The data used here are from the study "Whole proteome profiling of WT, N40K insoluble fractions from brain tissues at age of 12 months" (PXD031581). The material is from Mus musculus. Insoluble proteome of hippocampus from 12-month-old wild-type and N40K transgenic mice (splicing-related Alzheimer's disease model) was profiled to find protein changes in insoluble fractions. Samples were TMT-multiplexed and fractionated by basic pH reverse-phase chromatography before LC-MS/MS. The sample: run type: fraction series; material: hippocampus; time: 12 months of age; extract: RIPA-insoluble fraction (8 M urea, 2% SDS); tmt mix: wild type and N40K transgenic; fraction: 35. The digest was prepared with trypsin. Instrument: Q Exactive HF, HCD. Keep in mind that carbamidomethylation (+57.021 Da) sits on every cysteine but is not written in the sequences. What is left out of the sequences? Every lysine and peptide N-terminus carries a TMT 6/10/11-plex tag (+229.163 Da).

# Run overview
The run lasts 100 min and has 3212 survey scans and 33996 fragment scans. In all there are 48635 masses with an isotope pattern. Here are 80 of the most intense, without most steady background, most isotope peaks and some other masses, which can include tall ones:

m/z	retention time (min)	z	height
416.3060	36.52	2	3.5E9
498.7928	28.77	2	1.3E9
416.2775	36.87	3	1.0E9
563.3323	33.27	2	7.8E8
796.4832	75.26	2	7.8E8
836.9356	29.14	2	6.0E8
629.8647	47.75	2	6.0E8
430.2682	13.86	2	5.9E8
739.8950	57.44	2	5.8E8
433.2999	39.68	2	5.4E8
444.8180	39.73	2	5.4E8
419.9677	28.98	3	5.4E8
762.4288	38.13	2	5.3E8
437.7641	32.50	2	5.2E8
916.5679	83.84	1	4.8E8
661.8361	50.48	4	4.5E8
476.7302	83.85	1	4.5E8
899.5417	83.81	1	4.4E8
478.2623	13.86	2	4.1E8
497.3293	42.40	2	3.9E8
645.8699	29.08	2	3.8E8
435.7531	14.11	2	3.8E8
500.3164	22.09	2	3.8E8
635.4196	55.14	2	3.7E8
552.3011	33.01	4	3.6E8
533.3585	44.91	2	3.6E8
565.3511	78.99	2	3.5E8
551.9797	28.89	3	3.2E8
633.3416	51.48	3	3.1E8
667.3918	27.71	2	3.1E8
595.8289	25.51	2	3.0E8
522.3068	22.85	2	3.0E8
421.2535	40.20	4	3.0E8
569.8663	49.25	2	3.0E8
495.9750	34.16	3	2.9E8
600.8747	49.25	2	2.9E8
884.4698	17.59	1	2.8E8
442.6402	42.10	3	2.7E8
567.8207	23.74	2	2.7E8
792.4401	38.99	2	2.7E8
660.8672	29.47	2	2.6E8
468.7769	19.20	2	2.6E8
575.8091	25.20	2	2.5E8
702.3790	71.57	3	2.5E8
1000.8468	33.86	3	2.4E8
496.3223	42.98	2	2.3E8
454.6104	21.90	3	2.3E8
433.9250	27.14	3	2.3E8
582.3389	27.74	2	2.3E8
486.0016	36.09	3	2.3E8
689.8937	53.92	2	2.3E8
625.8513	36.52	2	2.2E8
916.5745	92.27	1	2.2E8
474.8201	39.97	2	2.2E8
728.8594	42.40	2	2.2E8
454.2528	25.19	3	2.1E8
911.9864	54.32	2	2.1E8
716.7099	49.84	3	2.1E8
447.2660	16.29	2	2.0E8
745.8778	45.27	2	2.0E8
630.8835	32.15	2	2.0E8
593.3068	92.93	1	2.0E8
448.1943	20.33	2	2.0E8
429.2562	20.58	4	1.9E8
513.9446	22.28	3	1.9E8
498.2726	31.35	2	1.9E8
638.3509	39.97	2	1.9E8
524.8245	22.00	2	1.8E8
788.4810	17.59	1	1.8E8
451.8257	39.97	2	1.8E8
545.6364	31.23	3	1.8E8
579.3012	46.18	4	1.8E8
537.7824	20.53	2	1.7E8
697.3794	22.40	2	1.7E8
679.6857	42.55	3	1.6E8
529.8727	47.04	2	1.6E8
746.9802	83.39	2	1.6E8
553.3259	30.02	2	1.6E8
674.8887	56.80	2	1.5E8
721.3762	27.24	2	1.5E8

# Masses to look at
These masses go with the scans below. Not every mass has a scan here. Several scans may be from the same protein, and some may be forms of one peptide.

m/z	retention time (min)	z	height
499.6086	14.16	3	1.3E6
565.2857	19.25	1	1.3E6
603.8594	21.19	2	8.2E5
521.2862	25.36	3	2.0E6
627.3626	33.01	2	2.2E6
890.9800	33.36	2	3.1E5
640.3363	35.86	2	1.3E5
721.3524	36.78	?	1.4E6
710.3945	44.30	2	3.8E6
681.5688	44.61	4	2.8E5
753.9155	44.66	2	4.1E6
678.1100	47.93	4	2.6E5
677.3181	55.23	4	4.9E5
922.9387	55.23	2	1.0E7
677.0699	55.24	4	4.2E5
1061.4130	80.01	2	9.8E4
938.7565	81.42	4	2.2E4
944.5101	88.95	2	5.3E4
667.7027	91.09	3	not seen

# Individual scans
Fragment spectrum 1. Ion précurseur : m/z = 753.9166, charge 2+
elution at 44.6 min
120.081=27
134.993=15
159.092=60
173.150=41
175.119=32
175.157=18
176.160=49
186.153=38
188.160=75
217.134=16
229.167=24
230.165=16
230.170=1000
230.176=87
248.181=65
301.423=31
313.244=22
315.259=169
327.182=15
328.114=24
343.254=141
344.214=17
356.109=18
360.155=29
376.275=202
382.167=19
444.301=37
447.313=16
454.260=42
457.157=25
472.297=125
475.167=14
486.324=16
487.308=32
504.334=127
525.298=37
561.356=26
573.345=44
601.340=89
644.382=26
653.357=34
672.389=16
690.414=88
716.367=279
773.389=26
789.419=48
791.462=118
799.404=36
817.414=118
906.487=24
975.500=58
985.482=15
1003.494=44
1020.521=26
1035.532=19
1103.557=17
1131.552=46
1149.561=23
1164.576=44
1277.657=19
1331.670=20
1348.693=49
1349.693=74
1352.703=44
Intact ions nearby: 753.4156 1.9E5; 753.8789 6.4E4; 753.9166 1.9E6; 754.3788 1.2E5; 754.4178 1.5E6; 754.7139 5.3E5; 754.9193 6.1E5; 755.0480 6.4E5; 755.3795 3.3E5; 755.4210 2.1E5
Fragment assignments:
376.275 y1 +K
504.334 y2 +Q
690.414 y3 +W
791.462 y4 +T
906.487 y5 +D
1035.532 y6 +E
1164.576 y7 +E
343.254 b1 +I
472.297 b2 +E
601.340 b3 +E
716.367 b4 +D
817.414 b5 +T
1003.494 b6 +W
1131.552 b7 +Q
486.324 y2-H2O
487.308 y2-NH3
799.404 b5-H2O
985.482 b6-H2O
315.259 a1
444.301 a2
573.345 a3
789.419 a5
975.500 a6
1103.557 a7
475.167 EEDT internal
159.092 immonium W
230.170 cleaved tag
Proposed peptide: IEEDTWQK
P(correct): 0.99
Source protein: Calcium-activated potassium channel subunit alpha-1 (Kcnma1, Q08460)

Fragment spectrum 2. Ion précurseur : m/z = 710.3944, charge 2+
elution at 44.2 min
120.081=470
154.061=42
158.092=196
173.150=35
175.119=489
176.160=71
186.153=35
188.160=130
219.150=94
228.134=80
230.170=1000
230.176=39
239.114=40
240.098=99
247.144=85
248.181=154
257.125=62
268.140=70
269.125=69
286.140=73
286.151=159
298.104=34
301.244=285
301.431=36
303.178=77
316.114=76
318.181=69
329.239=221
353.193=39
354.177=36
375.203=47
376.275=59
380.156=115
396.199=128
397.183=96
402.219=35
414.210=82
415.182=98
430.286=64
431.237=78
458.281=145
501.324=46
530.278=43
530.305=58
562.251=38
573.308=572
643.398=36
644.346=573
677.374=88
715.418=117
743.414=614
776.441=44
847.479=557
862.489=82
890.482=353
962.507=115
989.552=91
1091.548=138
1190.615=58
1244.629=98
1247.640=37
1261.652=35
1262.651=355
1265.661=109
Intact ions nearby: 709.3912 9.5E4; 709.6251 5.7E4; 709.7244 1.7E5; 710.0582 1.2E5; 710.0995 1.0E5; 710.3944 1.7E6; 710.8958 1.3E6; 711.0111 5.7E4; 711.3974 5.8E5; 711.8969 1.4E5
Fragment assignments:
175.119 y1 +R
303.178 y2 +Q
431.237 y3 +Q
530.305 y4 +V
677.374 y5 +F
776.441 y6 +V
847.479 y7 +A
962.507 y8 +D
1091.548 y9 +E
329.239 b1 +V
458.281 b2 +E
573.308 b3 +D
644.346 b4 +A
743.414 b5 +V
890.482 b6 +F
989.552 b7 +V
158.092 y1-NH3
286.151 y2-NH3
414.210 y3-NH3
301.244 a1
430.286 a2
715.418 a5
862.489 a6
219.150 VF-CO internal
228.134 VQ internal
247.144 VF internal
257.125 QQ internal
286.140 DAV internal
298.104 EDA-H2O internal
316.114 EDA internal
318.181 AVF internal
375.203 FVQ internal
415.182 EDAV internal
120.081 immonium F
230.170 cleaved tag
Proposed peptide: VEDAVFVQQR
P(correct): 0.99
Source protein: von Willebrand factor (Vwf, Q8CIZ8)

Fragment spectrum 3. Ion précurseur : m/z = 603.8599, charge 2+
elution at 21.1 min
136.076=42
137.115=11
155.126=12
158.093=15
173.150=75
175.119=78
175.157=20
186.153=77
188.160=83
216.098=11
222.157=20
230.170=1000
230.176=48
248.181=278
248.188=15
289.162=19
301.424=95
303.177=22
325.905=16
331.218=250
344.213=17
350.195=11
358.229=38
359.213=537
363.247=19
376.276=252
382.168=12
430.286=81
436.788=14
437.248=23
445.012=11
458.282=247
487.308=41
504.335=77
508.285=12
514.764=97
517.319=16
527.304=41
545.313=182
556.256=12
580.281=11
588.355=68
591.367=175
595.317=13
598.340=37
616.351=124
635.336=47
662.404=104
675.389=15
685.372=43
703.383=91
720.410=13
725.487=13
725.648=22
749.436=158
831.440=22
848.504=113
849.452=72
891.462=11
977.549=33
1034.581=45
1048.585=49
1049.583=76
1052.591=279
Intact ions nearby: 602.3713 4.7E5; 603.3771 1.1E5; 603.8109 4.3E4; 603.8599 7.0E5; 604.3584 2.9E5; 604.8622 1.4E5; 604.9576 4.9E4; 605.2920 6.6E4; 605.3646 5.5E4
Fragment assignments:
376.276 y1 +K
504.335 y2 +Q
591.367 y3 +S
662.404 y4 +A
749.436 y5 +S
848.504 y6 +V
359.213 b1 +E
458.282 b2 +V
545.313 b3 +S
616.351 b4 +A
703.383 b5 +S
831.440 b6 +Q
487.308 y2-NH3
527.304 b3-H2O
598.340 b4-H2O
685.372 b5-H2O
331.218 a1
430.286 a2
517.319 a3
588.355 a4
675.389 a5
216.098 SQ internal
230.170 cleaved tag
Proposed peptide: EVSASQK
P(correct): 0.99
Source protein: A-kinase anchor protein 12 (Akap12, Q9WTQ5)

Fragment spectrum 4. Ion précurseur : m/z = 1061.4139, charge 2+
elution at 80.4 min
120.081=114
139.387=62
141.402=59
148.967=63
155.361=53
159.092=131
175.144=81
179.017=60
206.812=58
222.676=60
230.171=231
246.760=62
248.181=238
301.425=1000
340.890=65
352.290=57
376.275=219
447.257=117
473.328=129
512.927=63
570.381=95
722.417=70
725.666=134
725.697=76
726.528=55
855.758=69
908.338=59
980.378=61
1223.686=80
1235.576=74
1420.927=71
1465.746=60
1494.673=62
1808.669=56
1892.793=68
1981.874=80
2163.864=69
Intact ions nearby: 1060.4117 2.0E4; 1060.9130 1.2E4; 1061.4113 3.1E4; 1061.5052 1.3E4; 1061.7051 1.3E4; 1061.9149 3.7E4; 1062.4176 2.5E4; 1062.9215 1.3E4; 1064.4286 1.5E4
Fragment assignments: none
Proposed peptide: no peptide assigned

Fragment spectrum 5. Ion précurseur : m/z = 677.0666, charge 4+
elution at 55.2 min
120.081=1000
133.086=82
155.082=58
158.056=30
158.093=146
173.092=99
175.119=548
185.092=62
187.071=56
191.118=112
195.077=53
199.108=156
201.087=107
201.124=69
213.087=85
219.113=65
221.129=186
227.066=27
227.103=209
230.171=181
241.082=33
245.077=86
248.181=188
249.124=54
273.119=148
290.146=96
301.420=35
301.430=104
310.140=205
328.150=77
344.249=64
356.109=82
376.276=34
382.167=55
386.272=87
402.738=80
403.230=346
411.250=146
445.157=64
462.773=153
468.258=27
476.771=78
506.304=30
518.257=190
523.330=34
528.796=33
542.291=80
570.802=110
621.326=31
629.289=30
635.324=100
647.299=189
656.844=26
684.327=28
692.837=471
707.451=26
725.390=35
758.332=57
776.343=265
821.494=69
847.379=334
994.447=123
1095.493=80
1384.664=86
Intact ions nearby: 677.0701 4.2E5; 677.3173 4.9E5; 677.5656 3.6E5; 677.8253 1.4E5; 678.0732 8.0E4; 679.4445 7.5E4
Fragment assignments:
175.119 y1 +R
290.146 y2 +D
403.230 y3 +I
518.257 y4 +D
647.299 y5 +E
776.343 y6 +E
847.379 y7 +A
994.447 y8 +F
1095.493 y9 +T
386.272 b1 +R
523.330 b2 +H
707.451 b4 +LA
821.494 b5 +N
411.250 b5++
476.771 b6++ +M
542.291 b7++ +M
570.802 b8++ +G
635.324 b9++ +E
1384.664 b10 +D
692.837 b10++
158.093 y1-NH3
273.119 y2-NH3
629.289 y5-H2O
758.332 y6-H2O
506.304 b2-NH3
402.738 b5-NH3++
468.258 b6-NH3++
684.327 b10-NH3++
173.092 AE-CO internal
185.092 DP-CO internal
187.071 GE internal
191.118 FA-CO internal
199.108 PE-CO internal
201.087 AE internal
213.087 DP internal
219.113 FA internal
221.129 TF-CO internal
227.066 ED-H2O internal
227.103 PE internal
245.077 ED internal
249.124 TF internal
310.140 PET-H2O internal
328.150 PET internal
445.157 AEED internal
120.081 immonium F
230.171 cleaved tag
Proposed peptide: RHLANMMGEDPETFAEEDIDR
P(correct): 0.99
Source protein: Small ribosomal subunit protein uS9m (Mrps9, Q9D7N3)

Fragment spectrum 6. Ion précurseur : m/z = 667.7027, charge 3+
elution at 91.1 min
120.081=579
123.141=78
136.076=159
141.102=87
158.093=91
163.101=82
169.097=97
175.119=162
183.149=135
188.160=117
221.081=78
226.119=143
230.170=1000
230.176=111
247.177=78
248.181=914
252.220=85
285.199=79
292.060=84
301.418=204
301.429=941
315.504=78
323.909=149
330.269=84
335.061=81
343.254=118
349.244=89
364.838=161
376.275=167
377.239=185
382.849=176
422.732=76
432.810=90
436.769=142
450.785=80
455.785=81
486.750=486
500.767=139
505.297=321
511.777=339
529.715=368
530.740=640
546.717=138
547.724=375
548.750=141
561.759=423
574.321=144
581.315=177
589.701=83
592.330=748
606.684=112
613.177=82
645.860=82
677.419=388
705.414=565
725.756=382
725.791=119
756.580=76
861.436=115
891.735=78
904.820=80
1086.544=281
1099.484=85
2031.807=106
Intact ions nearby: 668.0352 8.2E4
Fragment assignments:
175.119 y1 +R
861.436 y7
1086.544 y10 +PAG
377.239 b1 +F
505.297 b2 +Q
592.330 b3 +S
705.414 b4 +L
158.093 y1-NH3
574.321 b3-H2O
349.244 a1
677.419 a4
226.119 PAG internal
120.081 immonium F
230.170 cleaved tag
Proposed peptide: FQSLPLPAGPGTFHFR
P(correct): 0.85
Next best: none of these - 0.15
Source protein: Seizure protein 6 (Sez6, Q7TSK2)

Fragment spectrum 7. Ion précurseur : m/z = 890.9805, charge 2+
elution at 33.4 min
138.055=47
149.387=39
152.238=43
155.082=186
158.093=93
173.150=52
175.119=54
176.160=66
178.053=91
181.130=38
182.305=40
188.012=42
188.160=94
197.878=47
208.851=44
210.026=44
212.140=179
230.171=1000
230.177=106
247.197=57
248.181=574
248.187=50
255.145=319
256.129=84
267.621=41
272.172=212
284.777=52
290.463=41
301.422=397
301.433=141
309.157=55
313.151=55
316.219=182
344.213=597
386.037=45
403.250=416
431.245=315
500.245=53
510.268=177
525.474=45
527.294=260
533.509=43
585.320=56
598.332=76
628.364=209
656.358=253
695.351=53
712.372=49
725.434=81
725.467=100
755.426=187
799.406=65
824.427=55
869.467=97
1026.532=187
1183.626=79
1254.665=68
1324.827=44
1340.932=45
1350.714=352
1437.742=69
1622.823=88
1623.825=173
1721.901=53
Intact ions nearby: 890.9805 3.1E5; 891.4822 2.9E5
Fragment assignments:
175.119 y1 +R
272.172 y2 +P
527.294 y5 +PGT
598.332 y6 +A
712.372 y7 +N
799.406 y8 +S
1026.532 y11 +GGL
1350.714 y15
1437.742 y16 +S
344.213 b1 +N
431.245 b2 +S
585.320 b4 +PG
656.358 b5 +A
755.426 b6 +V
869.467 b8 +GG
1183.626 b11 +LSN
1254.665 b12 +A
158.093 y1-NH3
255.145 y2-NH3
510.268 y5-NH3
695.351 y7-NH3
316.219 a1
403.250 a2
628.364 a5
155.082 PG internal
256.129 PGT internal
313.151 SPGA internal
230.171 cleaved tag
Proposed peptide: NSPGAVGGLSNAPGTPR
P(correct): 0.99
Source protein: Single stranded DNA binding protein 4 (Ssbp4, Q3U4B1)

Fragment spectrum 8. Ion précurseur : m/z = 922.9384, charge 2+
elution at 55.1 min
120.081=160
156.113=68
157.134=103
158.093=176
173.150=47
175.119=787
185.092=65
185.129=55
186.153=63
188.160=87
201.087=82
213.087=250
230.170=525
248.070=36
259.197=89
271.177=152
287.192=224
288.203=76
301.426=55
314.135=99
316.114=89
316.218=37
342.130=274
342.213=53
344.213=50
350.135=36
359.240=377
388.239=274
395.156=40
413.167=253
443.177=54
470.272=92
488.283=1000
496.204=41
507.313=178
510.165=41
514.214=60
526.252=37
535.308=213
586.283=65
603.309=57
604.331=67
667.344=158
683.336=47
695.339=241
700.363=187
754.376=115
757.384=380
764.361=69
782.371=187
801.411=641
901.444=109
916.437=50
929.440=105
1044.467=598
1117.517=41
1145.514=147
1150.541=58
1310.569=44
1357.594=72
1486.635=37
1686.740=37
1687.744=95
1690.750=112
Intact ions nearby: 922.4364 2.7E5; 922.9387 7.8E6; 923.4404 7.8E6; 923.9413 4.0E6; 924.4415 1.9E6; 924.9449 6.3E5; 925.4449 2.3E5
Fragment assignments:
175.119 y1 +R
288.203 y2 +I
359.240 y3 +A
488.283 y4 +E
603.309 y5 +D
700.363 y6 +P
801.411 y7 +T
916.437 y8 +D
1150.541 y10 +SF
1310.569 y11 +C
287.192 b1 +G
388.239 b2 +T
535.308 b3 +F
695.339 b4 +C
782.371 b5 +S
929.440 b6 +F
1044.467 b7 +D
1145.514 b8 +T
1357.594 b10 +PD
1486.635 b11 +E
158.093 y1-NH3
271.177 y2-NH3
342.213 y3-NH3
470.272 y4-H2O
586.283 y5-NH3
683.336 y6-NH3
764.361 b5-H2O
259.197 a1
507.313 a3
667.344 a4
754.376 a5
901.444 a6
1117.517 a8
157.134 AI-CO internal
185.092 PD-CO internal
185.129 AI internal
201.087 EA internal
213.087 PD internal
248.070 CS internal
314.135 DTP internal
316.114 DEA internal
342.130 PDE internal
350.135 SFD internal
413.167 PDEA internal
443.177 TPDE internal
510.165 CSFD internal
526.252 PDEAI internal
120.081 immonium F
230.170 cleaved tag
Proposed peptide: GTFCSFDTPDEAIR
P(correct): 0.99
Source protein: 4-aminobutyrate aminotransferase, mitochondrial (Abat, P61922)

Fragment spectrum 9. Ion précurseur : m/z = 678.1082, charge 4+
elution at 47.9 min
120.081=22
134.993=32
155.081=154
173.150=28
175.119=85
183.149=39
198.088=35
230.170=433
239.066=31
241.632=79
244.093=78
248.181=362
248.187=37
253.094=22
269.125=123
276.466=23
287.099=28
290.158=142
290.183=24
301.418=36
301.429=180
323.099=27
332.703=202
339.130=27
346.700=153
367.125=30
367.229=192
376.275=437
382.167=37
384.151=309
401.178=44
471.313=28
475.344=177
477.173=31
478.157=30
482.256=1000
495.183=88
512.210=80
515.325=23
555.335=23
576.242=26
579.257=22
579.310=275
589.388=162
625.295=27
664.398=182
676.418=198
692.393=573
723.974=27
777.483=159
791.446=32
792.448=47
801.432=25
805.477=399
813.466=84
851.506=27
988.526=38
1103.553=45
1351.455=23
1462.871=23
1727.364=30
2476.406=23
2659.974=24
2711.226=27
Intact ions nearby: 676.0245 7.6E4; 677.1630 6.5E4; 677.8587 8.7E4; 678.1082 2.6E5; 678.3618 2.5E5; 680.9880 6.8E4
Fragment assignments:
376.275 y1 +K
475.344 y2 +V
589.388 y3 +N
676.418 y4 +S
791.446 y5 +D
367.229 b1 +H
482.256 b2 +D
241.632 b2++
579.310 b3 +P
290.158 b3++
692.393 b4 +L
346.700 b4++
805.477 b5 +L
988.526 y7-CH4SO
1103.553 y8-CH4SO
664.398 a4
777.483 a5
155.081 PG internal
244.093 DQ internal
269.125 PGN internal
287.099 GND internal
384.151 PGND internal
512.210 PGNDQ internal
625.295 PGNDQI internal
230.170 cleaved tag
Proposed peptide: HDPLLIPGNDQIDNM[+15.9949]DSNVK
P(correct): 0.98
Source protein: Calcium-activated potassium channel subunit alpha-1 (Kcnma1, Q08460)

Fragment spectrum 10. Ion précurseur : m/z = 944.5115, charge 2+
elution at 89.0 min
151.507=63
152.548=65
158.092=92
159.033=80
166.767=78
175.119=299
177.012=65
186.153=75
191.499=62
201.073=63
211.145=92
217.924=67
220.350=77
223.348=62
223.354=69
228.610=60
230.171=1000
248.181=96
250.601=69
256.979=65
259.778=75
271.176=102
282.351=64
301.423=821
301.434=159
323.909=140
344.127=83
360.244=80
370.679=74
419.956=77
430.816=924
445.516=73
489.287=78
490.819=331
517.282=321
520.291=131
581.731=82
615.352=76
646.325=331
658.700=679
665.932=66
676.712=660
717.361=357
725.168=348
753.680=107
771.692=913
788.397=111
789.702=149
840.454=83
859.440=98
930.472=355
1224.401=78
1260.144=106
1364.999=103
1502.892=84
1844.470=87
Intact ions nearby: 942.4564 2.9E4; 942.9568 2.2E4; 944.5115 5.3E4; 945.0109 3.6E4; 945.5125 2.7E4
Fragment assignments:
175.119 y1 +R
520.291 y4 +TML
517.282 b3 +SAE
646.325 b4 +E
717.361 b5 +A
788.397 b6 +A
859.440 b7 +A
930.472 b8 +A
158.092 y1-NH3
271.176 y2-NH3
360.244 a2
489.287 a3
230.171 cleaved tag
Proposed peptide: SAEEAAAAPLVETMLR
P(correct): 0.99
Source protein: Carnosine synthase 1 (Carns1, Q6ZPS2)

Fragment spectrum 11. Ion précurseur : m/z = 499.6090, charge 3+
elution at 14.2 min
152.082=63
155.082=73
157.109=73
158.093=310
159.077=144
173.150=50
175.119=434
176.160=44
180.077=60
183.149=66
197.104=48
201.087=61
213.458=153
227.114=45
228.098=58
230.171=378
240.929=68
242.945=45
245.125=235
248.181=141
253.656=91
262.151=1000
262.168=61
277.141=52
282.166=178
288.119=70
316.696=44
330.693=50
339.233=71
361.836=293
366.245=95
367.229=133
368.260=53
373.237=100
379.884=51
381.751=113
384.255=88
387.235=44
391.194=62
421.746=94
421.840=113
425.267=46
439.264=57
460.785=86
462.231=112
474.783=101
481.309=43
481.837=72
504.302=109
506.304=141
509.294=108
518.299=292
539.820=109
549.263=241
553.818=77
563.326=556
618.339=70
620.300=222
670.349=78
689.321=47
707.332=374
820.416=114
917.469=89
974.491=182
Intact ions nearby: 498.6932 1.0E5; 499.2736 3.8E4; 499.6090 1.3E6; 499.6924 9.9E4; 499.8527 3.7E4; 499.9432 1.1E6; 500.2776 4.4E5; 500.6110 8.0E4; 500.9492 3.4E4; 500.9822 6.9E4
Fragment assignments:
175.119 y1 +R
262.151 y2 +S
391.194 y3 +E
462.231 y4 +A
549.263 y5 +S
620.300 y6 +A
707.332 y7 +S
820.416 y8 +L
917.469 y9 +P
974.491 y10 +G
367.229 b1 +H
262.168 b2++ +R
439.264 b6++
474.783 b7++ +A
518.299 b8++ +S
553.818 b9++ +A
618.339 b10++ +E
157.109 y1-H2O
158.093 y1-NH3
245.125 y2-NH3
689.321 y7-H2O
506.304 b2-NH3
253.656 b2-NH3++
563.326 b3-NH3
282.166 b3-NH3++
330.693 b4-NH3++
387.235 b5-NH3++
509.294 b8-H2O++
339.233 a1
155.082 GP internal
159.077 SA internal
201.087 AE internal
288.119 SAE internal
230.171 cleaved tag
Proposed peptide: HRGPLSASAESR
P(correct): 0.99
Source protein: Small ribosomal subunit protein uS9m (Mrps9, Q9D7N3)

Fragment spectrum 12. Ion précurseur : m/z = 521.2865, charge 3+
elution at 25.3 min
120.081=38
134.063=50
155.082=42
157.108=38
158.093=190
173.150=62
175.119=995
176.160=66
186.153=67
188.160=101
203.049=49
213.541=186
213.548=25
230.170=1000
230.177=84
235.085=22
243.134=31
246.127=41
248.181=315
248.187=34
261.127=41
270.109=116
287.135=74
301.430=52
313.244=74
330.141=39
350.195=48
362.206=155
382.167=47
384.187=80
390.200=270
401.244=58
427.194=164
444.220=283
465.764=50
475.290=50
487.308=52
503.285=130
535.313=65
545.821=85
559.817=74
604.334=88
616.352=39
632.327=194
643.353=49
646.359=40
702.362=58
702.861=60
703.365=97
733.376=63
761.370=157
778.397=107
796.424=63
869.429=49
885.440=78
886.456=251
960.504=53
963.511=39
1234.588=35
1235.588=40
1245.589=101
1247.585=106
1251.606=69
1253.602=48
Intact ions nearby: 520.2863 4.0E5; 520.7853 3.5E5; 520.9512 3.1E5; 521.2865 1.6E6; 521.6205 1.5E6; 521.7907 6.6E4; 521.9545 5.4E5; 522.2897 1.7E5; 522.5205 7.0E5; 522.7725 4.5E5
Fragment assignments:
175.119 y1 +R
444.220 y4 +PGD
401.244 y5++ +K
465.764 y6++ +E
390.200 b1 +C
503.285 b2 +L
632.327 b3 +E
761.370 b4 +E
559.817 b5++ +K
157.108 y1-H2O
158.093 y1-NH3
330.141 y3-NH3
427.194 y4-NH3
362.206 a1
475.290 a2
604.334 a3
733.376 a4
270.109 PGD internal
616.352 EEK internal
230.170 cleaved tag
Proposed peptide: CLEEKPGDR
P(correct): 0.99
Source protein: Large ribosomal subunit protein uL2 (Rpl8, P62918)

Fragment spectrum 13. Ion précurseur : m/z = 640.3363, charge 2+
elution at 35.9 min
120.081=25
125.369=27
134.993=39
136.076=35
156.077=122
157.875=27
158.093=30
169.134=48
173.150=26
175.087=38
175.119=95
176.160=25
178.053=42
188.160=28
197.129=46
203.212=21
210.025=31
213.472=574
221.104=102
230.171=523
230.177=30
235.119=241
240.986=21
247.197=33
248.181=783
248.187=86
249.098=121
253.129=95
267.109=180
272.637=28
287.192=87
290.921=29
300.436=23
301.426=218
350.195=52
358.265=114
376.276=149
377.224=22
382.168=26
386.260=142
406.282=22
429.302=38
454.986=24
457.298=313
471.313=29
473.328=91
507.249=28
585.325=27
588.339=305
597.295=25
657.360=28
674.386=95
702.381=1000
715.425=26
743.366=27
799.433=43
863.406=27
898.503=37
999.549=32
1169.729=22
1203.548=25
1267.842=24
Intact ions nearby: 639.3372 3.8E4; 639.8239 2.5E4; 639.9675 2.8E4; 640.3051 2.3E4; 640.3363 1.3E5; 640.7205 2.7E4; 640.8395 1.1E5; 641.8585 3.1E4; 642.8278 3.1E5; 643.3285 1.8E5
Fragment assignments:
253.129 y2 +HP
382.168 y3 +E
287.192 b1 +G
386.260 b2 +V
457.298 b3 +A
588.339 b4 +M
702.381 b5 +N
799.433 b6 +P
898.503 b7 +V
235.119 y2-H2O
358.265 a2
429.302 a3
674.386 a5
230.171 cleaved tag
Proposed peptide: GVAMNPVEHP
P(correct): 0.99
Source protein: Large ribosomal subunit protein uL2 (Rpl8, P62918)

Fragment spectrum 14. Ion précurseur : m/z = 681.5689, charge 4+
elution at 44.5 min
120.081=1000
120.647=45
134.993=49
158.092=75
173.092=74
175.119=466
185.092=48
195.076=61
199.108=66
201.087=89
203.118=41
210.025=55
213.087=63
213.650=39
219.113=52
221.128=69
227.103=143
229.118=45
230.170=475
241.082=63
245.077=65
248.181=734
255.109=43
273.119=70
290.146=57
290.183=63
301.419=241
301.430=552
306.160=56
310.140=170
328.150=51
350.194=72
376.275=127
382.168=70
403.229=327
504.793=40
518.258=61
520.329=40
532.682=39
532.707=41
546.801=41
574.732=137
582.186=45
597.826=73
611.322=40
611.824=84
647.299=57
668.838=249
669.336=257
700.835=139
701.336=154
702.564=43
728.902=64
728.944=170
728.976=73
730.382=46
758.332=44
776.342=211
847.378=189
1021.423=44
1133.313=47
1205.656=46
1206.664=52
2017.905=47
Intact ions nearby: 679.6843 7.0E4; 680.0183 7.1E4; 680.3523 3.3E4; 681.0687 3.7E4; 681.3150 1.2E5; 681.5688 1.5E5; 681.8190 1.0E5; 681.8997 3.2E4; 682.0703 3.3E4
Fragment assignments:
175.119 y1 +R
290.146 y2 +D
403.229 y3 +I
518.258 y4 +D
647.299 y5 +E
776.342 y6 +E
847.378 y7 +A
700.835 b10++
158.092 y1-NH3
273.119 y2-NH3
758.332 y6-H2O
310.140 PET-H2O internal
328.150 PET internal
120.081 immonium F
230.170 cleaved tag
701.336 b10++ iso1
Proposed peptide: RHLANM[+15.9949]MGEDPETFAEEDIDR picked at isotope +2
P(correct): 0.50
Next best: RHLANMM[+15.9949]GEDPETFAEEDIDR picked at isotope +2 - 0.40; none of these - 0.10
These differ only in where the modification sits.
Source protein: Small ribosomal subunit protein uS9m (Mrps9, Q9D7N3)

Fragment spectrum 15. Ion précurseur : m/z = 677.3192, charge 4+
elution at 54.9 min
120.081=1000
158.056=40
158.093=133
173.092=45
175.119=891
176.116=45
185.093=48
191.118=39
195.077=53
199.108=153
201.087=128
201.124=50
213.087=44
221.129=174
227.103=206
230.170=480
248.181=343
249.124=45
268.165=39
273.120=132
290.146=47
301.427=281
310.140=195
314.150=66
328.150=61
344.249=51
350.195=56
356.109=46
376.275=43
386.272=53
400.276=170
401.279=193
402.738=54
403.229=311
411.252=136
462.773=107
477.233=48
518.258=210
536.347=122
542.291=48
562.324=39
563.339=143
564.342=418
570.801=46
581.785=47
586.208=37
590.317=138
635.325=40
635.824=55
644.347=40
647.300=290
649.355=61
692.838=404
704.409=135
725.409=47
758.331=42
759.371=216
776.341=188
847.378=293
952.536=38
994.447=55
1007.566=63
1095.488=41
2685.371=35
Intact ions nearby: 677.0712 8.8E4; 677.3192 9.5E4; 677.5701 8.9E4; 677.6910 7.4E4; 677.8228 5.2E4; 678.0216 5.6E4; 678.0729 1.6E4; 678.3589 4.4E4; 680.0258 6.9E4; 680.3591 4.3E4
Fragment assignments:
175.119 y1 +R
290.146 y2 +D
403.229 y3 +I
518.258 y4 +D
647.300 y5 +E
776.341 y6 +E
847.378 y7 +A
994.447 y8 +F
1095.488 y9 +T
386.272 b1 +R
411.252 b5++
952.536 b6 +M
542.291 b7++ +M
570.801 b8++ +G
635.325 b9++ +E
692.838 b10++ +D
158.093 y1-NH3
273.120 y2-NH3
758.331 y6-H2O
402.738 b5-NH3++
173.092 AE-CO internal
185.093 DP-CO internal
199.108 PE-CO internal
201.087 AE internal
213.087 DP internal
221.129 TF-CO internal
227.103 PE internal
249.124 TF internal
310.140 PET-H2O internal
328.150 PET internal
120.081 immonium F
230.170 cleaved tag
635.824 b9++ iso1
Proposed peptide: RHLANMMGEDPETFAEEDIDR picked at isotope +1
P(correct): 0.99
Source protein: Small ribosomal subunit protein uS9m (Mrps9, Q9D7N3)

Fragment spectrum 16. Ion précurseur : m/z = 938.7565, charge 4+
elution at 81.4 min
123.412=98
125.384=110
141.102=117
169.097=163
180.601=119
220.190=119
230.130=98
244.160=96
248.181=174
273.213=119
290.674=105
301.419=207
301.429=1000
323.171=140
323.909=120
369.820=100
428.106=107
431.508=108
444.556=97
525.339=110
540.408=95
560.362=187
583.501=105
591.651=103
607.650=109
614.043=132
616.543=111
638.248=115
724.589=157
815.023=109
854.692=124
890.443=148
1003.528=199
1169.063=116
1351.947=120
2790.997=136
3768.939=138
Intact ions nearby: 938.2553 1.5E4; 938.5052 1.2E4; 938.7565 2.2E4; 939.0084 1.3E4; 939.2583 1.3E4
Fragment assignments: none
Proposed peptide: no reliable match

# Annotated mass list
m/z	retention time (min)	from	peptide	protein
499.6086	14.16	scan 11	HRGPLSASAESR	Mrps9
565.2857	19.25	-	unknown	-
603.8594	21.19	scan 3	EVSASQK	Akap12
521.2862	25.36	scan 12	CLEEKPGDR	Rpl8
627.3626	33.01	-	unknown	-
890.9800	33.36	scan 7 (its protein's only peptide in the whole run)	NSPGAVGGLSNAPGTPR	Ssbp4 (rests on one peptide)
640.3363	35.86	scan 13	GVAMNPVEHP	Rpl8
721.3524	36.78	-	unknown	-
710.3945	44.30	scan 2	VEDAVFVQQR	Vwf
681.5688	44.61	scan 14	RHLANM[+15.9949]MGEDPETFAEEDIDR picked at isotope +2 (site uncertain)	Mrps9
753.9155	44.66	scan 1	IEEDTWQK	Kcnma1
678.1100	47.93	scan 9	HDPLLIPGNDQIDNM[+15.9949]DSNVK	Kcnma1
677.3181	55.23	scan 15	RHLANMMGEDPETFAEEDIDR picked at isotope +1	Mrps9
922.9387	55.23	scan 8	GTFCSFDTPDEAIR	Abat
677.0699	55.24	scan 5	RHLANMMGEDPETFAEEDIDR	Mrps9
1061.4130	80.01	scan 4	unknown	-
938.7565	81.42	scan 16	unknown	-
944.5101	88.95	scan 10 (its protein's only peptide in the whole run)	SAEEAAAAPLVETMLR	Carns1 (rests on one peptide)
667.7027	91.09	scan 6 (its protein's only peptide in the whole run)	FQSLPLPAGPGTFHFR	Sez6 (rests on one peptide)

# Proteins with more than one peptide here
- Scans 1 and 9: 2 peptides of Calcium-activated potassium channel subunit alpha-1 (Kcnma1, Q08460). These scans cover residues 584-591 and 734-753 of its 1209 residues.
- Scans 5, 11, 14 and 15: 2 peptides of Small ribosomal subunit protein uS9m (Mrps9, Q9D7N3). These scans cover residues 86-106 and 175-186 of its 390 residues.
- Scans 12 and 13: 2 peptides of Large ribosomal subunit protein uL2 (Rpl8, P62918). These scans cover residues 115-123 and 201-210 of its 257 residues.